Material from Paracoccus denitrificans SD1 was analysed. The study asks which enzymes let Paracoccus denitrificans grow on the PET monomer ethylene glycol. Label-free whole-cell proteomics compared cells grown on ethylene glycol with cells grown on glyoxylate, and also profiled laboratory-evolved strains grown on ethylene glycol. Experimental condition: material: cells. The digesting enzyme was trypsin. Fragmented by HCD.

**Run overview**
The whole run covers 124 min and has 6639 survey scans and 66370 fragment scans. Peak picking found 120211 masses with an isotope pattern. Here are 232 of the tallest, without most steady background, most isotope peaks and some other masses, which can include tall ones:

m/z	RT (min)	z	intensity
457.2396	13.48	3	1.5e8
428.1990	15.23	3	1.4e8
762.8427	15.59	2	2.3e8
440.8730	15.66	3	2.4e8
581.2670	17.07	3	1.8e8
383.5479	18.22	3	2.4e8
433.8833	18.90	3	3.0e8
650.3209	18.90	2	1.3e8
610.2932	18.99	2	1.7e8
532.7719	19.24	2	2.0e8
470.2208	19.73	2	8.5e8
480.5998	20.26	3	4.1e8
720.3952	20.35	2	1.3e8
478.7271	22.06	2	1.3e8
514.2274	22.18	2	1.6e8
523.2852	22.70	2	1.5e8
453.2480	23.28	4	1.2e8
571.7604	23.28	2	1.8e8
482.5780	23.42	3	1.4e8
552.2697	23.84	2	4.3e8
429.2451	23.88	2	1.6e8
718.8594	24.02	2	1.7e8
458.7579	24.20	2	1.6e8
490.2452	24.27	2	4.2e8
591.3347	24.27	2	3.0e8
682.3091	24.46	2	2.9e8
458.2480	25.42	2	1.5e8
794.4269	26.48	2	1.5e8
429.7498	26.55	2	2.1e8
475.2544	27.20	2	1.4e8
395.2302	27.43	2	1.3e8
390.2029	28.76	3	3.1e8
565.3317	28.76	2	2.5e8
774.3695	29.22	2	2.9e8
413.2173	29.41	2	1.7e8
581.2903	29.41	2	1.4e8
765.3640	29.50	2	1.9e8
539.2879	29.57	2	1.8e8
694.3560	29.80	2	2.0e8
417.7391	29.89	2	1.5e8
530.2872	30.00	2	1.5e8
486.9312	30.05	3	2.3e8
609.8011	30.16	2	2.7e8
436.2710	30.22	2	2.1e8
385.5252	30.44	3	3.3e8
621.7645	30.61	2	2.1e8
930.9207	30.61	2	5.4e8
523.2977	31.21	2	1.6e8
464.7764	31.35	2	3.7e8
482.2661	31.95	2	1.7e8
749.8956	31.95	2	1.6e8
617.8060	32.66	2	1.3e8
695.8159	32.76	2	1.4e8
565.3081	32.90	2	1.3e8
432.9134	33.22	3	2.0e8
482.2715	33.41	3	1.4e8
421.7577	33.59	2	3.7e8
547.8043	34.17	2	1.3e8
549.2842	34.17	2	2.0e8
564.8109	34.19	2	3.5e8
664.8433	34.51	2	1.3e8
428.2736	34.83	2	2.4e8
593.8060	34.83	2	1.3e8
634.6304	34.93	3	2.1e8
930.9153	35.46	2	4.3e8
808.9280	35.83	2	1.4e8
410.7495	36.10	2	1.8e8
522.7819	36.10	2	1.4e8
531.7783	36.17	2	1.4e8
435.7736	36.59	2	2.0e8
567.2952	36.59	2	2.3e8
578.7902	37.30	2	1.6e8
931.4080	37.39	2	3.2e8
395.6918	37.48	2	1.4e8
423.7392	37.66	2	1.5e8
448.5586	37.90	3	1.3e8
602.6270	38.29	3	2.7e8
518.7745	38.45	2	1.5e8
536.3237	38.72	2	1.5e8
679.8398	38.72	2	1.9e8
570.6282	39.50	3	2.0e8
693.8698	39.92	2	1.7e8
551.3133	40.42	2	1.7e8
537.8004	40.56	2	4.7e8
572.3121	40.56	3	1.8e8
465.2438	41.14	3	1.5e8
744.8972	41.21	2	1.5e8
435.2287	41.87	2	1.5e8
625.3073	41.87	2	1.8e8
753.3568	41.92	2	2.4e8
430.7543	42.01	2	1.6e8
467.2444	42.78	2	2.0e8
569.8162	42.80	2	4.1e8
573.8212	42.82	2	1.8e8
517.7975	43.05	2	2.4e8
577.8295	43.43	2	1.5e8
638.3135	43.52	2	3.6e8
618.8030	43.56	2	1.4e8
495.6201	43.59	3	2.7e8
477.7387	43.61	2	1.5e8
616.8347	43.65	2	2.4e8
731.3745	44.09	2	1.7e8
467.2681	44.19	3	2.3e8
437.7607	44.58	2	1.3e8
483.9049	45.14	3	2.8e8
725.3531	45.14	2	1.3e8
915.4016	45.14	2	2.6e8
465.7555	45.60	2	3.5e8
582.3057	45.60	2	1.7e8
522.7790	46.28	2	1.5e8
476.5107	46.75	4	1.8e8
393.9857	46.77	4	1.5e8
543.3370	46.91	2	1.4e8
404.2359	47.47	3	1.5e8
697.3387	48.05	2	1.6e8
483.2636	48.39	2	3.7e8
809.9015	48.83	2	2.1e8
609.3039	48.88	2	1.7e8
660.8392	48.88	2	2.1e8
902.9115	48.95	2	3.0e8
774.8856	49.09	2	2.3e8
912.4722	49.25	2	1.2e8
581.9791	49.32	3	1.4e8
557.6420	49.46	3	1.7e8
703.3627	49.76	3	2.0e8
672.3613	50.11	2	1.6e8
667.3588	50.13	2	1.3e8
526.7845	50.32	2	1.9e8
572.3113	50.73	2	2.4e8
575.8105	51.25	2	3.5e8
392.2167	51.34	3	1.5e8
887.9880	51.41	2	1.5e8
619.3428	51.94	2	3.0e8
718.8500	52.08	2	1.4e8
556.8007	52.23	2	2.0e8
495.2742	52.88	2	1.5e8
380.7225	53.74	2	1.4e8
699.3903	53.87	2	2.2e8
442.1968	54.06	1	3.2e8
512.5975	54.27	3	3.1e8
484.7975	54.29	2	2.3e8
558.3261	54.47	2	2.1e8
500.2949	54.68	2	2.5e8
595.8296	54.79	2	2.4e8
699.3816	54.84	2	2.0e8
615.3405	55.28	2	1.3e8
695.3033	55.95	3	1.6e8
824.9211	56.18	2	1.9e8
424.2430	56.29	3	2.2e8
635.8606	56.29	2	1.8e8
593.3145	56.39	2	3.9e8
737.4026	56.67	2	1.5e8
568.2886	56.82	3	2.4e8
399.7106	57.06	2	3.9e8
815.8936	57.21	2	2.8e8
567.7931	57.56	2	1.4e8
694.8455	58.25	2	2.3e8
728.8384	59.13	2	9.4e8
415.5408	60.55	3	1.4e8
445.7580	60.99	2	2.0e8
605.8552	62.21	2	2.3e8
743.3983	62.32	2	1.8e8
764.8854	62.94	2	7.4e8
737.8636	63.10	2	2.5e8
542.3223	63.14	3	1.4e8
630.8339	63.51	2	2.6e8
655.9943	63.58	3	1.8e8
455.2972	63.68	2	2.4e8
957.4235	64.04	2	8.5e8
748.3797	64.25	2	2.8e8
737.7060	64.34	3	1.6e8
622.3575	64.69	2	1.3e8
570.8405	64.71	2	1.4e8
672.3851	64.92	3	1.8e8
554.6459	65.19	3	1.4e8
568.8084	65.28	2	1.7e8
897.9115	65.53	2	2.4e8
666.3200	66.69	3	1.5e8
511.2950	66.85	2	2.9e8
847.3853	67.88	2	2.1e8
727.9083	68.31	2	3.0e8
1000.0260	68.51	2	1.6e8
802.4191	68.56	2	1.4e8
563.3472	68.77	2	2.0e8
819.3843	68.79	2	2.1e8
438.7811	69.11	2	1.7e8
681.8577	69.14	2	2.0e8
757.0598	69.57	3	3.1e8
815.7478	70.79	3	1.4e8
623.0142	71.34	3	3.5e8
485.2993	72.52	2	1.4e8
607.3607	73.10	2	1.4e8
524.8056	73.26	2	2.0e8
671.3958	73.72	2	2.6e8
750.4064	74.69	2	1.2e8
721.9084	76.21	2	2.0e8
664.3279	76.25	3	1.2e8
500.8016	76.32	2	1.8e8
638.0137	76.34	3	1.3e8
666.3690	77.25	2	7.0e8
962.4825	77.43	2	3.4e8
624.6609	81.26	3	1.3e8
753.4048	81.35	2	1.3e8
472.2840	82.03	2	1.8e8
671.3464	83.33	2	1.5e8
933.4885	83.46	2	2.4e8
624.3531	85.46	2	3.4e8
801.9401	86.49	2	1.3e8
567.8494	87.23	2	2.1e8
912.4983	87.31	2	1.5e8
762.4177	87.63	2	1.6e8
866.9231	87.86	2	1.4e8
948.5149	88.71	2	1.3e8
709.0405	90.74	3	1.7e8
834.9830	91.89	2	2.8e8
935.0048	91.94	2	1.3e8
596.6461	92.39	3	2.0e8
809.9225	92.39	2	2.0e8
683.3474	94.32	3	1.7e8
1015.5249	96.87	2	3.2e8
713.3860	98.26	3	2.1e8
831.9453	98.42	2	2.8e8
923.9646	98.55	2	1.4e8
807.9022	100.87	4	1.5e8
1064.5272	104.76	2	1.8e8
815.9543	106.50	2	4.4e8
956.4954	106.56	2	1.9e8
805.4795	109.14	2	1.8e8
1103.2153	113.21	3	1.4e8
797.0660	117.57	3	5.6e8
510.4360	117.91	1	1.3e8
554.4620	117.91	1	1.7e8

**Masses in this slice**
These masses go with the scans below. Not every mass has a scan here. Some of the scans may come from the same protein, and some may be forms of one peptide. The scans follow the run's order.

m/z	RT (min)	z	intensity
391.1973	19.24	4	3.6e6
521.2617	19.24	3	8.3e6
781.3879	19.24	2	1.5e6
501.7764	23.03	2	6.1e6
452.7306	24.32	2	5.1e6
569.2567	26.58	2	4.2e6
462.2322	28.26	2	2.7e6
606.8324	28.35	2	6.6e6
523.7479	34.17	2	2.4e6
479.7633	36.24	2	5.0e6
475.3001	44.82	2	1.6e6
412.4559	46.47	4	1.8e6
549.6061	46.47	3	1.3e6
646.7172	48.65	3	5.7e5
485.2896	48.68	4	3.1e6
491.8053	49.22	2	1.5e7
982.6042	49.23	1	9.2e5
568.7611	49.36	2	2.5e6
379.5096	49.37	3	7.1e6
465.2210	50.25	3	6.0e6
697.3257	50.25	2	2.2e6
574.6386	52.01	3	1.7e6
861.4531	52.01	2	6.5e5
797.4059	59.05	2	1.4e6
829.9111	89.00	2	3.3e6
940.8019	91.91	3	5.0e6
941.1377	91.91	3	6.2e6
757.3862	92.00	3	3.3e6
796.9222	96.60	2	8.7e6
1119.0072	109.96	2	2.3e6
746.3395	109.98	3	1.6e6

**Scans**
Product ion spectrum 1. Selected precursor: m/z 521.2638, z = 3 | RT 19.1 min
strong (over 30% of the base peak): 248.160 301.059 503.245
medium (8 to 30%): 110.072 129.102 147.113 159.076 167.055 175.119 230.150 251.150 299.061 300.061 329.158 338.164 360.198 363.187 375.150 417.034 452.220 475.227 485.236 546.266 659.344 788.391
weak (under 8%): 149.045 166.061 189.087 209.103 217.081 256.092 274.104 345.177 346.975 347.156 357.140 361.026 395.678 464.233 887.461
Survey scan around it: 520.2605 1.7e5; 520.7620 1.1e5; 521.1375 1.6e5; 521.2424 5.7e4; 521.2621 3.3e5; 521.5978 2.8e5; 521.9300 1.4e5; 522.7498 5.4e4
Likeliest peptide: LHDAHTVELADGQR, 99%
Protein: NADPH-glutathione reductase (Pden_3669, A1B892)
Explained peaks:
y1: 175.119
y3: 360.198
y4: 475.227
y5: 546.266
y6: 659.344
y7: 788.391
y8: 887.461
b2: 251.150
b6²⁺: 338.164
b8²⁺: 452.220
b6-H2O²⁺: 329.158
immonium H: 110.072

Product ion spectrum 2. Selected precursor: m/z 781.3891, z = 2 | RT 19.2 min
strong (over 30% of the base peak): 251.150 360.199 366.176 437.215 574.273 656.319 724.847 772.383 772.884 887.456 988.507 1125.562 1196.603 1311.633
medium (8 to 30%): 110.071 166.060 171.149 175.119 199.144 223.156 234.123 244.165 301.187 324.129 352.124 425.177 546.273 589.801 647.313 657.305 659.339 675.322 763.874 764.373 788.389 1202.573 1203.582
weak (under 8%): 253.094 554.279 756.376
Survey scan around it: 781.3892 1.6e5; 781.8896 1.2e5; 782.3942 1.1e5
Same neutral mass as scan 1, at another charge and at about the same time. Shared peaks include scan 1's b2, y1, y3, y6, y7 and y8.
Likeliest peptide: LHDAHTVELADGQR, 99%
Protein: NADPH-glutathione reductase (Pden_3669, A1B892)
Explained peaks:
y1: 175.119
y3: 360.199
y6: 659.339
y7: 788.389
y8: 887.456
y9: 988.507
y10: 1125.562
y11: 1196.603
y12: 1311.633
y12²⁺: 656.319
y13²⁺: 724.847
b2: 251.150
b3: 366.176
b4: 437.215
b5: 574.273
b6: 675.322
b11: 1202.573
y10-H2O²⁺: 554.279
y11-H2O²⁺: 589.801
y12-H2O²⁺: 647.313
b6-H2O: 657.305
b7-H2O: 756.376
a2: 223.156
precursor-H2O²⁺: 772.383
precursor-NH3²⁺: 772.884
internal HD: 253.094
internal HDA: 324.129
internal DAHT: 425.177
immonium H: 110.071

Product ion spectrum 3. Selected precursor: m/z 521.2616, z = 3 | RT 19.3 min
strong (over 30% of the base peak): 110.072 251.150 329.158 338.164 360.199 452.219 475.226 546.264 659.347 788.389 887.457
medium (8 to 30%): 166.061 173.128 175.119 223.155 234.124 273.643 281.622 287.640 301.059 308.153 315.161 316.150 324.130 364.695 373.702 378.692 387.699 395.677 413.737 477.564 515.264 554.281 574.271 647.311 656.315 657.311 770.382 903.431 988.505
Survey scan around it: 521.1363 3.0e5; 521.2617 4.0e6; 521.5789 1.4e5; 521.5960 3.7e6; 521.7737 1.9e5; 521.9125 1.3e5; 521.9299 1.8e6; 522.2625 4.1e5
The same neutral mass as scan 2, at another charge and at about the same time. Shared peaks include scan 2's b5, y1, y3, y6, y7, y8, y9 and y12²⁺.
Likeliest peptide: LHDAHTVELADGQR, 99%
Protein: NADPH-glutathione reductase (Pden_3669, A1B892)
Explained peaks:
y1: 175.119
y3: 360.199
y4: 475.226
y5: 546.264
y6: 659.347
y7: 788.389
y8: 887.457
y9: 988.505
y12²⁺: 656.315
b2: 251.150
b5: 574.271
b5²⁺: 287.640
b6²⁺: 338.164
b7²⁺: 387.699
b8: 903.431
b8²⁺: 452.219
y7-H2O: 770.382
y10-H2O²⁺: 554.281
y12-H2O²⁺: 647.311
b6-H2O: 657.311
b6-H2O²⁺: 329.158
b7-H2O²⁺: 378.692
a2: 223.155
internal HDA: 324.130
immonium H: 110.072

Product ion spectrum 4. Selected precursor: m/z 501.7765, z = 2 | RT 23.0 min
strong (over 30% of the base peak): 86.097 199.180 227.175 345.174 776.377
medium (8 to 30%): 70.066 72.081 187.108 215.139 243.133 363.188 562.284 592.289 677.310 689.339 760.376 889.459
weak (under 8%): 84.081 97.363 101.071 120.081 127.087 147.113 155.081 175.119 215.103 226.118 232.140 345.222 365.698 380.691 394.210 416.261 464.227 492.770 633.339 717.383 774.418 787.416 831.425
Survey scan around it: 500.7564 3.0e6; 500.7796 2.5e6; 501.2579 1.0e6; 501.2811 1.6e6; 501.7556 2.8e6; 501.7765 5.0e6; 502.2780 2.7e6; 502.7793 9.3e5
Likeliest peptide: LIVDAQTDK, 99%
Protein: NADPH-glutathione reductase (Pden_3669, A1B892)
Explained peaks:
y1: 147.113
y3: 363.188
y5: 562.284
y6: 677.310
y7: 776.377
y8: 889.459
b2: 227.175
y3-H2O: 345.174
a2: 199.180
precursor-H2O²⁺: 492.770
internal VD-CO: 187.108
internal VD: 215.103
immonium V: 72.081
immonium K-NH3: 84.081
immonium L/I: 86.097
immonium Q: 101.071

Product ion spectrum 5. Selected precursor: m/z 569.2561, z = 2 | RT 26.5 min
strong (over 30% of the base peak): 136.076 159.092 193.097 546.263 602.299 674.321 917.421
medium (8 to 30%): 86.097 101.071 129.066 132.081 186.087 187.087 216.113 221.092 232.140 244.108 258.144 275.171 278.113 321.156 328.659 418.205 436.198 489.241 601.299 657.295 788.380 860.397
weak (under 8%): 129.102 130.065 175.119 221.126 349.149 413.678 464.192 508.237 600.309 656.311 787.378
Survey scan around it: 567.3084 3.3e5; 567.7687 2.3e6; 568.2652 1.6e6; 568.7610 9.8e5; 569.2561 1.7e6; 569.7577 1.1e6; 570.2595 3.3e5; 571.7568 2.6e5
Likeliest peptide: GYGWQGAGEGR, 99%
Protein: NADPH-glutathione reductase (Pden_3669, A1B892)
Explained peaks:
y1: 175.119
y2: 232.140
y4: 418.205
y5: 489.241
y6: 546.263
y7: 674.321
y8: 860.397
y9: 917.421
b2: 221.092
b3: 278.113
b4: 464.192
y7-H2O: 656.311
y7-NH3: 657.295
y7-H2O²⁺: 328.659
a2: 193.097
a4: 436.198
internal GA: 129.066
internal QG: 186.087
internal GW-CO: 216.113
internal GW: 244.108
immonium Q: 101.071
immonium Y: 136.076
immonium W: 159.092

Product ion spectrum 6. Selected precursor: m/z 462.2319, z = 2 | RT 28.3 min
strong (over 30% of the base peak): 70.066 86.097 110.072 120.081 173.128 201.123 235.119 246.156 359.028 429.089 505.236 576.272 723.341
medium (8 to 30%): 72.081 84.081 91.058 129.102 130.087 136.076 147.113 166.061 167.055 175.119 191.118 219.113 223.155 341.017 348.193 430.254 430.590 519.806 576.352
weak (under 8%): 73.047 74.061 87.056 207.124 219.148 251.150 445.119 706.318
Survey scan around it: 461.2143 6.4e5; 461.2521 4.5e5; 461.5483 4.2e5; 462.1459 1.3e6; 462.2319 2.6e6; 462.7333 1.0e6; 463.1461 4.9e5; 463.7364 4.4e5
Likeliest peptide: SLFAGSDAR, 99%
Protein: NADPH-glutathione reductase (Pden_3669, A1B892)
Explained peaks:
y1: 175.119
y2: 246.156
y5: 505.236
y6: 576.272
y7: 723.341
b2: 201.123
b3: 348.193
y7-NH3: 706.318
a2: 173.128
internal FA-CO: 191.118
internal FA: 219.113
immonium L/I: 86.097
immonium F: 120.081

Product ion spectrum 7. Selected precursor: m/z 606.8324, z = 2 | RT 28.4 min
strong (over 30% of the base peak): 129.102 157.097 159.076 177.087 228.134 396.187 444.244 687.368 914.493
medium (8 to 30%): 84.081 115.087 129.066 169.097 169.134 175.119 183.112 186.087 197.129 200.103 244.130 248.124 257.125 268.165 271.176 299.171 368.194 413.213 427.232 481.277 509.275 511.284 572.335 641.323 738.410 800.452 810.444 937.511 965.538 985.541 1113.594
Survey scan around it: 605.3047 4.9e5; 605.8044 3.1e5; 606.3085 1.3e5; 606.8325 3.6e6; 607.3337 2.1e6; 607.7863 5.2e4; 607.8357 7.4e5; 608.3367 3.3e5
Likeliest peptide: VGAANLDKPVASA, 99%
Protein: NADPH-glutathione reductase (Pden_3669, A1B892)
Explained peaks:
y2: 177.087
y3: 248.124
y5: 444.244
y6: 572.335
y7: 687.368
y8: 800.452
y9: 914.493
y10: 985.541
y12: 1113.594
b2: 157.097
b3: 228.134
b4: 299.171
b5: 413.213
b7: 641.323
b10: 965.538
y2-H2O: 159.076
b5-NH3: 396.187
b6-NH3: 509.275
a2: 129.102
a4: 271.176
internal GA: 129.066
internal PV-CO: 169.134
internal AN: 186.087
internal PV: 197.129
internal GAA: 200.103
internal DK: 244.130
internal AAN: 257.125
internal PVA: 268.165
immonium K-NH3: 84.081

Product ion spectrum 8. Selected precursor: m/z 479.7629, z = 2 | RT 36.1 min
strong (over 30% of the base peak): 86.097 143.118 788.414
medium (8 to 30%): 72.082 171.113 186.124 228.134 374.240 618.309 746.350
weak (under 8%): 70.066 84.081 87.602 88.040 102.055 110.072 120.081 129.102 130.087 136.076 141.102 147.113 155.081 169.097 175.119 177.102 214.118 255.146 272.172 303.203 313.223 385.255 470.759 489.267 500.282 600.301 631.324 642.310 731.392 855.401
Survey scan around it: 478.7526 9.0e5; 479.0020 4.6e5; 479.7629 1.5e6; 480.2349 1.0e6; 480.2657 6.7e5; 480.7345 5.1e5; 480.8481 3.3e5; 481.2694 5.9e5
Likeliest peptide: GLGLEDAGVK, 99%
Protein: NADPH-glutathione reductase (Pden_3669, A1B892)
Explained peaks:
y1: 147.113
y3: 303.203
y4: 374.240
y5: 489.267
y6: 618.309
y7: 731.392
y8: 788.414
b2: 171.113
b3: 228.134
y1-H2O: 129.102
y1-NH3: 130.087
y6-H2O: 600.301
a2: 143.118
precursor-H2O²⁺: 470.759
immonium V: 72.082
immonium K-NH3: 84.081
immonium L/I: 86.097
immonium D: 88.040
immonium E: 102.055

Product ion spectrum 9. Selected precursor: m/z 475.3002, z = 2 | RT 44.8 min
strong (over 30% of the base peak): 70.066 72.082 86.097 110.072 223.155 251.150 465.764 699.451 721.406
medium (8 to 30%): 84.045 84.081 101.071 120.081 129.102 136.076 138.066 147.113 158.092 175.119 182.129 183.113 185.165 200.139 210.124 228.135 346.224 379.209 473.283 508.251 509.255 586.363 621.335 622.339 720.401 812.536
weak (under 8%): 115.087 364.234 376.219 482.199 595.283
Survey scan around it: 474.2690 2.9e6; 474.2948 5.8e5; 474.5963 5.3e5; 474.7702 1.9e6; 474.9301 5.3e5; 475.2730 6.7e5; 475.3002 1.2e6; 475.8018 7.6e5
Likeliest peptide: HILIAIGGR, 99%
Protein: NADPH-glutathione reductase (Pden_3669, A1B892)
Explained peaks:
y1: 175.119
y5: 473.283
y6: 586.363
y7: 699.451
y8: 812.536
b2: 251.150
b3: 364.234
y1-NH3: 158.092
b3-H2O: 346.224
a2: 223.155
internal IGG: 228.135
immonium L/I: 86.097
immonium H: 110.072

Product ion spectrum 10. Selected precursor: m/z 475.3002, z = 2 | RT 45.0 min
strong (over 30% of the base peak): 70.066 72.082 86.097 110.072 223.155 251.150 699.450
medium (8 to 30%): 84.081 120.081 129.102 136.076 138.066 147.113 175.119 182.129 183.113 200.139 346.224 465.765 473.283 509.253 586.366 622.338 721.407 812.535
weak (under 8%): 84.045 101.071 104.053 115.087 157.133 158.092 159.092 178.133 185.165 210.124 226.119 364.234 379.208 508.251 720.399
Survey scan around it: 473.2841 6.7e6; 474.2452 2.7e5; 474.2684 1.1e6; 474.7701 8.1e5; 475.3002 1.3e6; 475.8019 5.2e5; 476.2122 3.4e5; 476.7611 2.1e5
The same precursor as scan 9 and at about the same time. The peaks in common include scan 9's b2, b3, y1, y5, y6, y7 and y8.
Likeliest peptide: HILIAIGGR, 99%
Protein: NADPH-glutathione reductase (Pden_3669, A1B892)
Explained peaks:
y1: 175.119
y5: 473.283
y6: 586.366
y7: 699.450
y8: 812.535
b2: 251.150
b3: 364.234
y1-NH3: 158.092
b3-H2O: 346.224
a2: 223.155
immonium L/I: 86.097
immonium H: 110.072

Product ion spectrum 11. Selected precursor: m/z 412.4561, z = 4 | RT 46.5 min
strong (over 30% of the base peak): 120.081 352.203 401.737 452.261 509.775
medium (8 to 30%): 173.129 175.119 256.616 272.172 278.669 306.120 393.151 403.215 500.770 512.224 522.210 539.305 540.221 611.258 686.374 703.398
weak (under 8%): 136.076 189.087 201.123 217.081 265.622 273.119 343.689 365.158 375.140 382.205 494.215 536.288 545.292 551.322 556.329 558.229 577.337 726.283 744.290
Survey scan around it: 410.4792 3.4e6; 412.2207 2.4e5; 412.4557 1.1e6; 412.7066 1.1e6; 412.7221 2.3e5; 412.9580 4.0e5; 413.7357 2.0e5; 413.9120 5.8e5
Likeliest peptide: EGHSFADTVFGARPR, 99%
Protein: NADPH-glutathione reductase (Pden_3669, A1B892)
Explained peaks:
y1: 175.119
y2: 272.172
y5: 556.329
y5²⁺: 278.669
y6: 703.398
y6²⁺: 352.203
y7²⁺: 401.737
y8²⁺: 452.261
y9²⁺: 509.775
y10²⁺: 545.292
b5: 558.229
b7: 744.290
y5-NH3: 539.305
y6-NH3: 686.374
y6-NH3²⁺: 343.689
y9-H2O²⁺: 500.770
y10-H2O²⁺: 536.288
b3-H2O: 306.120
b4-H2O: 393.151
b5-H2O: 540.221
b6-H2O: 611.258
b7-H2O: 726.283
internal TV-CO: 173.129
internal DT-CO: 189.087
internal TV: 201.123
internal DT: 217.081
immonium F: 120.081

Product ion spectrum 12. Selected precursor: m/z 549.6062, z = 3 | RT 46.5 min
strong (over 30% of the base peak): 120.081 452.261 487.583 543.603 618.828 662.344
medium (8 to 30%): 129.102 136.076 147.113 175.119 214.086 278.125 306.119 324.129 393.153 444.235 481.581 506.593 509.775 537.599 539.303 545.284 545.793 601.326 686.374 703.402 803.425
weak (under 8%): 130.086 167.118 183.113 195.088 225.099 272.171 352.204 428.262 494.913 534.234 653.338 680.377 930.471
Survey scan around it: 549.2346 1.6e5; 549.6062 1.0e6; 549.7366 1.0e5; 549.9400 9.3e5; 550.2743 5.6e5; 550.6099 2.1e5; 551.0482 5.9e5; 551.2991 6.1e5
The same neutral mass as scan 11, in a different charge state and at about the same time. Shared peaks include that scan's y1, y2, y6, y6²⁺, y8²⁺ and y9²⁺.
Likeliest peptide: EGHSFADTVFGARPR, 99%
Protein: NADPH-glutathione reductase (Pden_3669, A1B892)
Explained peaks:
y1: 175.119
y2: 272.171
y6: 703.402
y6²⁺: 352.204
y8²⁺: 452.261
y9²⁺: 509.775
y11²⁺: 618.828
y12²⁺: 662.344
y13³⁺: 487.583
y14³⁺: 506.593
b3: 324.129
y5-NH3: 539.303
y6-NH3: 686.374
y12-H2O²⁺: 653.338
b3-H2O: 306.119
b4-H2O: 393.153
precursor-H2O³⁺: 543.603
internal GH: 195.088
internal HS: 225.099
immonium F: 120.081

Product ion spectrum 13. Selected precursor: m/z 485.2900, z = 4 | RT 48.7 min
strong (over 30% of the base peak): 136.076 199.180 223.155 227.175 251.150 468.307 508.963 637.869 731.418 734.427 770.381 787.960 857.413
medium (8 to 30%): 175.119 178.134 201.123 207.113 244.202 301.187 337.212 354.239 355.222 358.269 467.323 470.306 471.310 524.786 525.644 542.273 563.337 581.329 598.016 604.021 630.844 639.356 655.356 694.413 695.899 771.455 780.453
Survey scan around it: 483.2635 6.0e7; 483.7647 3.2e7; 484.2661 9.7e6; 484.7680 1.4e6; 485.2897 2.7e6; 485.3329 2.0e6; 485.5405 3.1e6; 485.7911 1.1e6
Likeliest peptide: HILIAIGGRPQRPDIPGK, 90%
Protein: NADPH-glutathione reductase (Pden_3669, A1B892)
Explained peaks:
y3: 301.187
y12²⁺: 639.356
y13²⁺: 695.899
y14²⁺: 731.418
y15²⁺: 787.960
y15³⁺: 525.644
y16³⁺: 563.337
b2: 251.150
b14³⁺: 508.963
b17³⁺: 598.016
y12-NH3²⁺: 630.844
a2: 223.155
internal IL-CO: 199.180
internal IL: 227.175
Probable co-eluting peptide: LSDIYGFR/2 at m/z 485.75, with y1 175.119, b2 201.123, y4 542.273, y5 655.356, y6 770.381, y7 857.413

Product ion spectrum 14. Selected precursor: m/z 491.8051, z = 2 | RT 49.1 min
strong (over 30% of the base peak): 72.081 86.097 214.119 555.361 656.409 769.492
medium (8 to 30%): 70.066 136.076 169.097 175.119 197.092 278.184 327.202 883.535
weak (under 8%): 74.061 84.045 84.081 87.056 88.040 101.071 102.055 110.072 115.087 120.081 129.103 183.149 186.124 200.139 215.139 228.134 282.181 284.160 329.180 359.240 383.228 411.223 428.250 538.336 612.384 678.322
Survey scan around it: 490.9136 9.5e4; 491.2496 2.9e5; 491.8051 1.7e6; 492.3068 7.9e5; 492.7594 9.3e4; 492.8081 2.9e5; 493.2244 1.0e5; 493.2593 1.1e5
Likeliest peptide: VNLTPVAIR, 99%
Protein: NADPH-glutathione reductase (Pden_3669, A1B892)
Explained peaks:
y1: 175.119
y3: 359.240
y5: 555.361
y5²⁺: 278.184
y6: 656.409
y7: 769.492
y8: 883.535
b2: 214.119
b3: 327.202
b4: 428.250
y5-NH3: 538.336
b2-NH3: 197.092
b4-NH3: 411.223
a2: 186.124
internal NL-CO: 200.139
internal LT: 215.139
internal NL: 228.134
internal NLT: 329.180
immonium P: 70.066
immonium V: 72.081
immonium T: 74.061
immonium L/I: 86.097
immonium N: 87.056

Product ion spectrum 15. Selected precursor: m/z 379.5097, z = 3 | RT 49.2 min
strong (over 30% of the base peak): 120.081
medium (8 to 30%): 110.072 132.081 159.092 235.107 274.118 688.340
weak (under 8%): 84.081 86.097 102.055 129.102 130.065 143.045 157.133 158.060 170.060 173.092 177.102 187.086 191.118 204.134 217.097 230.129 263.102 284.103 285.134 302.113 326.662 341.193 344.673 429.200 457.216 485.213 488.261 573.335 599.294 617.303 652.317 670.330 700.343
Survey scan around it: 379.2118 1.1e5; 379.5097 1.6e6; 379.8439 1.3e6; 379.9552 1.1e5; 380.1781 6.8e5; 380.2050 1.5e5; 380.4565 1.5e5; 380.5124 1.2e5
Likeliest peptide: FDWAEFHGK, 99%
Protein: NADPH-glutathione reductase (Pden_3669, A1B892)
Explained peaks:
y2: 204.134
y3: 341.193
y4: 488.261
y5: 617.303
y6: 688.340
y6²⁺: 344.673
b2: 263.102
y1-H2O: 129.102
y5-H2O: 599.294
y6-H2O: 670.330
y7-NH3²⁺: 429.200
a2: 235.107
internal DW-CO: 274.118
internal FH: 285.134
internal DW: 302.113
internal AEFH: 485.213
immonium K-NH3: 84.081
immonium E: 102.055
immonium H: 110.072
immonium F: 120.081
immonium W: 159.092

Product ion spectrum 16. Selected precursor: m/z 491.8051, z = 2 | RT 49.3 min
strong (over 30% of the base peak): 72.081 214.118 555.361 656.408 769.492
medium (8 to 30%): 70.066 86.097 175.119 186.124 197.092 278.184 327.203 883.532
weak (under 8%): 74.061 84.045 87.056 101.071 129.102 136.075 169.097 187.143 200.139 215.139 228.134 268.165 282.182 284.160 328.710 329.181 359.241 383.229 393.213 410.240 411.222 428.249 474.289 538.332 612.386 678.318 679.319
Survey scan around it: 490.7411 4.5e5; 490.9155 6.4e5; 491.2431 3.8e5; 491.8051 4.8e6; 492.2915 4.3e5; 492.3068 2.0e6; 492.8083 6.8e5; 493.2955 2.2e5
Same precursor as scan 14 and at about the same time. Recurring here: scan 14's b4, y1, y3, y5, y5²⁺, y6, y7 and y8.
Likeliest peptide: VNLTPVAIR, 99%
Protein: NADPH-glutathione reductase (Pden_3669, A1B892)
Explained peaks:
y1: 175.119
y3: 359.241
y5: 555.361
y5²⁺: 278.184
y6: 656.408
y6²⁺: 328.710
y7: 769.492
y8: 883.532
b2: 214.118
b3: 327.203
b4: 428.249
y5-NH3: 538.332
b2-NH3: 197.092
b4-H2O: 410.240
b4-NH3: 411.222
a2: 186.124
internal LT-CO: 187.143
internal NL-CO: 200.139
internal LT: 215.139
internal NL: 228.134
internal PVA: 268.165
internal NLT: 329.181
immonium P: 70.066
immonium V: 72.081
immonium T: 74.061
immonium L/I: 86.097
immonium N: 87.056

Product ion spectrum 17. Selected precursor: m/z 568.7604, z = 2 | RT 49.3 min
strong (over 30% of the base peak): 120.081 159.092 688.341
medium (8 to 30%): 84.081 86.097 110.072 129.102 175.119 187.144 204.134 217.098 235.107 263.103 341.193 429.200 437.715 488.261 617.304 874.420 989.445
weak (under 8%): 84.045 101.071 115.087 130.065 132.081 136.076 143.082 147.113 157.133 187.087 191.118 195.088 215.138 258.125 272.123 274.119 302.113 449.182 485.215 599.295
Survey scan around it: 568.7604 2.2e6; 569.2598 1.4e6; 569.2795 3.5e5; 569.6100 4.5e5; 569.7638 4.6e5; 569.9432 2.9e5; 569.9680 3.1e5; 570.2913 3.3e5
The same neutral mass as scan 15, at another charge and at about the same time. Shared peaks include that scan's b2, y2, y3, y4, y5 and y6.
Likeliest peptide: FDWAEFHGK, 99%
Protein: NADPH-glutathione reductase (Pden_3669, A1B892)
Explained peaks:
y1: 147.113
y2: 204.134
y3: 341.193
y4: 488.261
y5: 617.304
y6: 688.341
y7: 874.420
y7²⁺: 437.715
y8: 989.445
b2: 263.103
b3: 449.182
y1-H2O: 129.102
y5-H2O: 599.295
y7-NH3²⁺: 429.200
a2: 235.107
internal HG: 195.088
internal WA: 258.125
internal DW-CO: 274.119
internal DW: 302.113
internal AEFH: 485.215
immonium E-H2O: 84.045
immonium K-NH3: 84.081
immonium H: 110.072
immonium F: 120.081
immonium W: 159.092

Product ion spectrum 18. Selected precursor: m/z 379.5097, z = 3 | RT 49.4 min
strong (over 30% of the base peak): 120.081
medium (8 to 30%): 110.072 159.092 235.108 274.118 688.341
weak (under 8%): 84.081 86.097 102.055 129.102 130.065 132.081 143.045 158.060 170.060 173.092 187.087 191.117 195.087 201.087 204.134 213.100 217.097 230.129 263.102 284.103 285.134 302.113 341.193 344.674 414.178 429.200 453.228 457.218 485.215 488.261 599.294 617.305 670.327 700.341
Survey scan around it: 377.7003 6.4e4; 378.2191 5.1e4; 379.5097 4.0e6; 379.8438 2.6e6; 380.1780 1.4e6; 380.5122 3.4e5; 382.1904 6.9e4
The same precursor as scan 15 and at about the same time. Recurring here: that scan's b2, y2, y3, y4, y5, y6 and y6²⁺.
Likeliest peptide: FDWAEFHGK, 99%
Protein: NADPH-glutathione reductase (Pden_3669, A1B892)
Explained peaks:
y2: 204.134
y3: 341.193
y4: 488.261
y5: 617.305
y6: 688.341
y6²⁺: 344.674
b2: 263.102
y1-H2O: 129.102
y5-H2O: 599.294
y6-H2O: 670.327
y7-NH3²⁺: 429.200
a2: 235.108
internal AE-CO: 173.092
internal HG: 195.087
internal AE: 201.087
internal DW-CO: 274.118
internal FH: 285.134
internal DW: 302.113
internal EFH: 414.178
internal AEFH: 485.215
immonium K-NH3: 84.081
immonium E: 102.055
immonium H: 110.072
immonium F: 120.081
immonium W: 159.092

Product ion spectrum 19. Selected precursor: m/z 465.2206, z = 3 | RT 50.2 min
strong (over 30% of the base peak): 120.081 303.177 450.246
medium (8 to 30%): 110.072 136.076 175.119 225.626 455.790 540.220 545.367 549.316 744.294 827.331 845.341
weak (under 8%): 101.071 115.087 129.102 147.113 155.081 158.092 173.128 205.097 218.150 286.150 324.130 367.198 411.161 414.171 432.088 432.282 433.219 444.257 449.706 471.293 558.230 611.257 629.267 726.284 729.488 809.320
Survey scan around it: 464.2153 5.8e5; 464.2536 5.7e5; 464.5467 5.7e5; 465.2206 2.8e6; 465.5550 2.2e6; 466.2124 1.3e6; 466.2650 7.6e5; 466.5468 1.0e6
Against scan 11, the neutral mass is about 253.16 Da lighter. Recurring here: scan 11's b5, b7 and y1. Shifted by that mass, divided by the ion's charge: that scan's y5 to 303.177 (y3 here), y6 to 450.246 (y4 here), y6²⁺ to 225.626 (y4²⁺ here).
Likeliest peptide: EGHSFADTVFGAR, 99%
Protein: NADPH-glutathione reductase (Pden_3669, A1B892)
Explained peaks:
y1: 175.119
y3: 303.177
y4: 450.246
y4²⁺: 225.626
y5: 549.316
b3: 324.130
b4: 411.161
b5: 558.230
b6: 629.267
b7: 744.294
b8: 845.341
y1-NH3: 158.092
y3-NH3: 286.150
y4-NH3: 433.219
b5-H2O: 540.220
b6-H2O: 611.257
b7-H2O: 726.284
b8-H2O: 827.331
b8-H2O²⁺: 414.171
internal FG: 205.097
immonium H: 110.072
immonium F: 120.081

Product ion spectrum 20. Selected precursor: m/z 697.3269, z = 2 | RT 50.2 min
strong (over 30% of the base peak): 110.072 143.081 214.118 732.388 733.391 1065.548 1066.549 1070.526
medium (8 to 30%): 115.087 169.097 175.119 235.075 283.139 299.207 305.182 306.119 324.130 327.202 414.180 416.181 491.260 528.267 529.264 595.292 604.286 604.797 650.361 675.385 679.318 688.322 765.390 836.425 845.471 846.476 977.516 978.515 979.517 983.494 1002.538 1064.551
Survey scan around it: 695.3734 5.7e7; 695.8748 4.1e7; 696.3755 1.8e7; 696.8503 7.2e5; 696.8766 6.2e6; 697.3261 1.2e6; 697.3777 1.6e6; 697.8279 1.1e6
Likeliest peptide: EGHSFADTVFGAR, 99%
Protein: NADPH-glutathione reductase (Pden_3669, A1B892)
Explained peaks:
y1: 175.119
y6: 650.361
y7: 765.390
y8: 836.425
y9: 983.494
y10: 1070.526
b3: 324.130
y11-H2O²⁺: 595.292
b3-H2O: 306.119
precursor-H2O²⁺: 688.322
immonium H: 110.072

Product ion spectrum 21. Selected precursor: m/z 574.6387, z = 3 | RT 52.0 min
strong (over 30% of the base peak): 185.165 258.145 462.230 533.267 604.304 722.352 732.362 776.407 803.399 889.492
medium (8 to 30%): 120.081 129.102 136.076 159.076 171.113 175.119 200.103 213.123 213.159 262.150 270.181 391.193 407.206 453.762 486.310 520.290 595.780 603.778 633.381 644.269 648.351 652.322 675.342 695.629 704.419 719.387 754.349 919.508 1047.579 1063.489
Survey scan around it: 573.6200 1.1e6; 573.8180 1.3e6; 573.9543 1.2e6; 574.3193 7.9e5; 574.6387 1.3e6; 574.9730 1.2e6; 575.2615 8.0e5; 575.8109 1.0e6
Likeliest peptide: KLMIFASQAGAAAAESR, 99%
Protein: NADPH-glutathione reductase (Pden_3669, A1B892)
Explained peaks:
y1: 175.119
y2: 262.150
y3: 391.193
y4: 462.230
y5: 533.267
y6: 604.304
y7: 675.342
y8: 732.362
y9: 803.399
b4: 486.310
b5: 633.381
b6: 704.419
b8: 919.508
internal AGA: 200.103
immonium F: 120.081
Probable co-eluting peptide: TGVLGAQLMTR/2 at m/z 573.82, with b2 159.076, b3 258.145, y3 407.206, y4 520.290, y5 648.351, y6 719.387, y7 776.407, y8 889.492

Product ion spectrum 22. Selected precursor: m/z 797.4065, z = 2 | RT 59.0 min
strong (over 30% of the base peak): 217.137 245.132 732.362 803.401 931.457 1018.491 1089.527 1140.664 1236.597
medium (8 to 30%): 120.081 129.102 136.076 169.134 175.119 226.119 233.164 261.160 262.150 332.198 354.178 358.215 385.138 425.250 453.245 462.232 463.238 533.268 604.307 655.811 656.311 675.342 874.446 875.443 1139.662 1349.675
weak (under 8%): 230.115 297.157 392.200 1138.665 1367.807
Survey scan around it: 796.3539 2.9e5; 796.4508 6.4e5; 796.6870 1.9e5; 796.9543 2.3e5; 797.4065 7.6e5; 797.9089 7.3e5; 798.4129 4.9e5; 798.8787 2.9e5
Relative to scan 21, this peptide measures about 128.10 Da lighter. Recurring here: that scan's y1, y2, y4, y5, y6, y7, y8 and y9. Moved by the same mass: that scan's b4 to 358.215 (b3 here).
Likeliest peptide: LMIFASQAGAAAAESR, 99%
Protein: NADPH-glutathione reductase (Pden_3669, A1B892)
Explained peaks:
y1: 175.119
y2: 262.150
y4: 462.232
y5: 533.268
y6: 604.307
y7: 675.342
y8: 732.362
y9: 803.401
y10: 931.457
y11: 1018.491
y12: 1089.527
y13: 1236.597
y14: 1349.675
b2: 245.132
b3: 358.215
a2: 217.137
internal IF-CO: 233.164
internal IF: 261.160
internal IFA: 332.198
internal MIF: 392.200
internal MIFA: 463.238
immonium F: 120.081

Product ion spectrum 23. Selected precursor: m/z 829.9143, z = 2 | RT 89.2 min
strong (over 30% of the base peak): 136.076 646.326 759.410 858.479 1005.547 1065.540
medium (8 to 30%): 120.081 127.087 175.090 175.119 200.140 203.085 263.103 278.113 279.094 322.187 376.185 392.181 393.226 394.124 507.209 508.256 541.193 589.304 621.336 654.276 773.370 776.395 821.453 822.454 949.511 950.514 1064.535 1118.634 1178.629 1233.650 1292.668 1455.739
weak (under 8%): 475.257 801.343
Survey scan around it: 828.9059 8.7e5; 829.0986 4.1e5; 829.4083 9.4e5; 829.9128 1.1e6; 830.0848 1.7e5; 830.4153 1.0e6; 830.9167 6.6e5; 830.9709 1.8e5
Likeliest peptide: FDYDLFVIGGGSGGVR, 99%
Protein: NADPH-glutathione reductase (Pden_3669, A1B892)
Explained peaks:
y1: 175.119
y5: 475.257
y7: 589.304
y8: 646.326
y9: 759.410
y10: 858.479
y11: 1005.547
y12: 1118.634
y13: 1233.650
b2: 263.103
b4: 541.193
b5: 654.276
b6: 801.343
internal DLF: 376.185
internal YDL: 392.181
internal DYD: 394.124
internal DYDL: 507.209
immonium F: 120.081
immonium Y: 136.076

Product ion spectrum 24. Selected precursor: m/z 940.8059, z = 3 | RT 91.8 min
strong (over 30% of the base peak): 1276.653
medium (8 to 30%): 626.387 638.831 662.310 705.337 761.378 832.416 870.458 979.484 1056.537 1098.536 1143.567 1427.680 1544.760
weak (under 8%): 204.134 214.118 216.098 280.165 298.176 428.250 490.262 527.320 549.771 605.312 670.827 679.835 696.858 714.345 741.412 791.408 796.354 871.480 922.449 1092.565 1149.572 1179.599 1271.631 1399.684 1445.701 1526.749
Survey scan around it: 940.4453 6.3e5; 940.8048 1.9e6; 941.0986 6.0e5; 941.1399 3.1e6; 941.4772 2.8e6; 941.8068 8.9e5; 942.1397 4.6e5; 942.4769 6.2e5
Likeliest peptide: KGEIVVDEWSQSSVPSIFAVGDVTDR, 99%
Protein: NADPH-glutathione reductase (Pden_3669, A1B892)
Explained peaks:
y4: 490.262
y6: 662.310
y7: 761.378
y8: 832.416
y9: 979.484
y10: 1092.565
y11: 1179.599
y12: 1276.653
y12²⁺: 638.831
b4: 428.250
b5: 527.320
b6: 626.387
b7: 741.412
b8: 870.458
b9: 1056.537
b10: 1143.567
b11: 1271.631
b12²⁺: 679.835
b13: 1445.701
b14: 1544.760
b12-H2O²⁺: 670.827
b13-H2O: 1427.680
b13-H2O²⁺: 714.345
b14-H2O: 1526.749
internal SQ: 216.098
internal PSI-H2O: 280.165
internal PSI: 298.176

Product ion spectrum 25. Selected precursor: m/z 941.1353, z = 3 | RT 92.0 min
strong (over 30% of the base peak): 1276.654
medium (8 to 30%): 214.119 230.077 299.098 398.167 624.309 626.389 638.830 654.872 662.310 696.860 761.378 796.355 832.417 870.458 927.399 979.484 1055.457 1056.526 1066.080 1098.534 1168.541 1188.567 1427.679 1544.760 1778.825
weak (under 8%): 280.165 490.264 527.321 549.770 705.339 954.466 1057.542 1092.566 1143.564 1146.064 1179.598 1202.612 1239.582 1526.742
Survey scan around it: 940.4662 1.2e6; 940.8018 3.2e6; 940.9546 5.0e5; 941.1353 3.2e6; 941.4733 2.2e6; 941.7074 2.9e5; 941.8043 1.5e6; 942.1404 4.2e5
Likeliest peptide: KGEIVVDEWSQSSVPSIFAVGDVTDR picked at isotope +1, 90%
Protein: NADPH-glutathione reductase (Pden_3669, A1B892)
Explained peaks:
y4: 490.264
y6: 662.310
y7: 761.378
y8: 832.417
y9: 979.484
y10: 1092.566
y11: 1179.598
y12: 1276.654
y12²⁺: 638.830
b5: 527.321
b6: 626.389
b8: 870.458
b9: 1056.526
b10: 1143.564
b14: 1544.760
y22-NH3²⁺: 1188.567
b13-H2O: 1427.679
b14-H2O: 1526.742

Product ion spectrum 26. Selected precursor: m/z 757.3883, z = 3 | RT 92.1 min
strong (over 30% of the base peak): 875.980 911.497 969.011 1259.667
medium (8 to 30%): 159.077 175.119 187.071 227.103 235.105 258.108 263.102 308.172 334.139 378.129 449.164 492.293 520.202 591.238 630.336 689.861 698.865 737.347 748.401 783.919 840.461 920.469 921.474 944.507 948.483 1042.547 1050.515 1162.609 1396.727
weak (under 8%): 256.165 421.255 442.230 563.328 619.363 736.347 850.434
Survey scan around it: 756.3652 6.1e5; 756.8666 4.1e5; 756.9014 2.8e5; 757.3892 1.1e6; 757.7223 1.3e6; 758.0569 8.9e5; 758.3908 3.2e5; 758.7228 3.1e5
Likeliest peptide: ADFDAAIAVHPTLAEELVTMR, 99%
Protein: NADPH-glutathione reductase (Pden_3669, A1B892)
Explained peaks:
y1: 175.119
y5: 619.363
y6: 748.401
y8: 948.483
y10: 1162.609
y11: 1259.667
y11²⁺: 630.336
y12: 1396.727
y12²⁺: 698.865
y14²⁺: 783.919
y15²⁺: 840.461
y16²⁺: 875.980
y17²⁺: 911.497
y18²⁺: 969.011
y19²⁺: 1042.547
b2: 187.071
b3: 334.139
b4: 449.164
b5: 520.202
b6: 591.238
y12-H2O²⁺: 689.861
a2: 159.077
internal AAI: 256.165
internal DAA: 258.108
internal DF: 263.102
internal AVH: 308.172
internal DFD: 378.129
internal IAVH: 421.255

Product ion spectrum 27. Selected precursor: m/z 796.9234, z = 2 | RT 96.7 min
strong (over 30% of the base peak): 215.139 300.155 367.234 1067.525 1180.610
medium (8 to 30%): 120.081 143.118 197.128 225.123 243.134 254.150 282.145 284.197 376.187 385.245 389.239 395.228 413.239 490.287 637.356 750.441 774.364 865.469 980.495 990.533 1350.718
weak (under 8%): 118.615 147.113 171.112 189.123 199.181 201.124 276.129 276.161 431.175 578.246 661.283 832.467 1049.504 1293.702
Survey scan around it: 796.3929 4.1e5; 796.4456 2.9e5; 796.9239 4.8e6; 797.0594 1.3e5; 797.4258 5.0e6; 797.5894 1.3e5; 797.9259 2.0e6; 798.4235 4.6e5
Likeliest peptide: ELGLISDDLFTLEK, 99%
Protein: NADPH-glutathione reductase (Pden_3669, A1B892)
Explained peaks:
y1: 147.113
y3: 389.239
y4: 490.287
y5: 637.356
y6: 750.441
y7: 865.469
y8: 980.495
y9: 1067.525
y10: 1180.610
y11: 1293.702
y12: 1350.718
b2: 243.134
b3: 300.155
b4: 413.239
b2-H2O: 225.123
b3-H2O: 282.145
b4-H2O: 395.228
a2: 215.139
a4: 385.245
internal LG-CO: 143.118
internal LG: 171.112
internal IS: 201.124
internal LGL: 284.197
internal DLF: 376.187
internal ISDD: 431.175
immonium F: 120.081

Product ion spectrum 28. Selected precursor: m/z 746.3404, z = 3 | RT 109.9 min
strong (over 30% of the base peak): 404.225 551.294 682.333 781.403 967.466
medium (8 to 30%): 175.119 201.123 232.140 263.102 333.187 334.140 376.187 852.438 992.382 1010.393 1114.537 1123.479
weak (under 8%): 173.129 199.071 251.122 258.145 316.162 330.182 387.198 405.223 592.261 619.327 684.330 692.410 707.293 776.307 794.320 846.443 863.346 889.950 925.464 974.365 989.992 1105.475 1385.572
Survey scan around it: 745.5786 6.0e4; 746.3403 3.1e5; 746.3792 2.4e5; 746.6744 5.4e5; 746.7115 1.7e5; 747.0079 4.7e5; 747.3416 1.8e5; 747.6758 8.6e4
Likeliest peptide: VTFEDDSSEIFDAVMFATGR, 99%
Protein: NADPH-glutathione reductase (Pden_3669, A1B892)
Explained peaks:
y1: 175.119
y2: 232.140
y3: 333.187
y4: 404.225
y5: 551.294
y6: 682.333
y7: 781.403
y8: 852.438
y9: 967.466
y10: 1114.537
b2: 201.123
b5: 592.261
b6: 707.293
b7: 794.320
b9: 1010.393
b10: 1123.479
b12: 1385.572
y3-NH3: 316.162
y4-NH3: 387.198
b3-H2O: 330.182
b7-H2O: 776.307
b8-H2O: 863.346
b9-H2O: 992.382
b10-H2O: 1105.475
a2: 173.129
internal FD: 263.102
internal FDA: 334.140
internal IFD: 376.187

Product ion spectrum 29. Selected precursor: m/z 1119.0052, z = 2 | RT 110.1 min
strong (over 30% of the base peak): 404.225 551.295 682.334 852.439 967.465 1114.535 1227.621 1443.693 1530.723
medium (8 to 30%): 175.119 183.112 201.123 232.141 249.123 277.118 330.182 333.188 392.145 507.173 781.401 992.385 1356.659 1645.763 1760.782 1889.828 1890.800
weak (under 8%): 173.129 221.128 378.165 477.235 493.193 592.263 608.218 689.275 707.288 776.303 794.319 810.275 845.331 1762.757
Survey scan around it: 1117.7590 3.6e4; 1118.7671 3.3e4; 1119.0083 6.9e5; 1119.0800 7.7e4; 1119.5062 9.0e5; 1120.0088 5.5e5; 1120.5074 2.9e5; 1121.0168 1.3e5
Same neutral mass as scan 28, in a different charge state and at about the same time. Recurring here: scan 28's y3, y4, y5, y6, y7, y8, y9 and y10.
Likeliest peptide: VTFEDDSSEIFDAVMFATGR, 99%
Protein: NADPH-glutathione reductase (Pden_3669, A1B892)
Explained peaks:
y1: 175.119
y2: 232.141
y3: 333.188
y4: 404.225
y5: 551.295
y6: 682.334
y7: 781.401
y8: 852.439
y9: 967.465
y10: 1114.535
y11: 1227.621
y12: 1356.659
y13: 1443.693
y14: 1530.723
y15: 1645.763
y16: 1760.782
y17: 1889.828
b2: 201.123
b4: 477.235
b5: 592.263
b6: 707.288
b7: 794.319
b2-H2O: 183.112
b3-H2O: 330.182
b6-H2O: 689.275
b7-H2O: 776.303
b9-H2O: 992.385
a2: 173.129
internal TF-CO: 221.128
internal TF: 249.123
internal FE: 277.118
internal TFE: 378.165
internal FED: 392.145
internal TFED: 493.193
internal FEDD: 507.173

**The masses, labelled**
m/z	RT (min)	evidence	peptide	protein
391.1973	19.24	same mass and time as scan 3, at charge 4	LHDAHTVELADGQR	NADPH-glutathione reductase (A1B892)
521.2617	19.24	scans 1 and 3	LHDAHTVELADGQR	NADPH-glutathione reductase (A1B892)
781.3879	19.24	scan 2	LHDAHTVELADGQR	NADPH-glutathione reductase (A1B892)
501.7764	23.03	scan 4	LIVDAQTDK	NADPH-glutathione reductase (A1B892)
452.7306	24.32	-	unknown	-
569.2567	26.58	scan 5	GYGWQGAGEGR	NADPH-glutathione reductase (A1B892)
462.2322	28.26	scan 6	SLFAGSDAR	NADPH-glutathione reductase (A1B892)
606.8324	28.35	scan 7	VGAANLDKPVASA	NADPH-glutathione reductase (A1B892)
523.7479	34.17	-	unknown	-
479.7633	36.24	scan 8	GLGLEDAGVK	NADPH-glutathione reductase (A1B892)
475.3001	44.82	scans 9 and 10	HILIAIGGR	NADPH-glutathione reductase (A1B892)
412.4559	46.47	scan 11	EGHSFADTVFGARPR	NADPH-glutathione reductase (A1B892)
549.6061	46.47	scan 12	EGHSFADTVFGARPR	NADPH-glutathione reductase (A1B892)
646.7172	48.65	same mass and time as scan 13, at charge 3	HILIAIGGRPQRPDIPGK	NADPH-glutathione reductase (A1B892)
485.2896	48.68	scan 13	HILIAIGGRPQRPDIPGK	NADPH-glutathione reductase (A1B892)
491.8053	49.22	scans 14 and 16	VNLTPVAIR	NADPH-glutathione reductase (A1B892)
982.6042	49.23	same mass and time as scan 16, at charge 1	VNLTPVAIR	NADPH-glutathione reductase (A1B892)
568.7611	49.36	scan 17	FDWAEFHGK	NADPH-glutathione reductase (A1B892)
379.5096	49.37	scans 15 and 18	FDWAEFHGK	NADPH-glutathione reductase (A1B892)
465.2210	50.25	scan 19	EGHSFADTVFGAR	NADPH-glutathione reductase (A1B892)
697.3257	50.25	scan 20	EGHSFADTVFGAR	NADPH-glutathione reductase (A1B892)
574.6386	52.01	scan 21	KLMIFASQAGAAAAESR	NADPH-glutathione reductase (A1B892)
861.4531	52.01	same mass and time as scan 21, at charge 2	KLMIFASQAGAAAAESR	NADPH-glutathione reductase (A1B892)
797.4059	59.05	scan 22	LMIFASQAGAAAAESR	NADPH-glutathione reductase (A1B892)
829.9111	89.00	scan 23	FDYDLFVIGGGSGGVR	NADPH-glutathione reductase (A1B892)
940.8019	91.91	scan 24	KGEIVVDEWSQSSVPSIFAVGDVTDR	NADPH-glutathione reductase (A1B892)
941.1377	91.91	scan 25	KGEIVVDEWSQSSVPSIFAVGDVTDR picked at isotope +1	NADPH-glutathione reductase (A1B892)
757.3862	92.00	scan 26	ADFDAAIAVHPTLAEELVTMR	NADPH-glutathione reductase (A1B892)
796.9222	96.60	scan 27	ELGLISDDLFTLEK	NADPH-glutathione reductase (A1B892)
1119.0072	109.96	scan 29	VTFEDDSSEIFDAVMFATGR	NADPH-glutathione reductase (A1B892)
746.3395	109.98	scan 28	VTFEDDSSEIFDAVMFATGR	NADPH-glutathione reductase (A1B892)

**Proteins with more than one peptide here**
- Scans 1, 2, 3, 4, 5, 6, 7, 8, 9, 10, 11, 12, 13, 14, 15, 16, 17, 18, 19, 20, 21, 22, 23, 24, 25, 26, 27, 28 and 29: 19 peptides of NADPH-glutathione reductase (Pden_3669, A1B892). These scans cover residues 3-18, 52-88, 118-131, 136-167, 245-264, 270-279, 283-332, 378-386, 391-399, 428-448 and 454-466 of its 466 residues.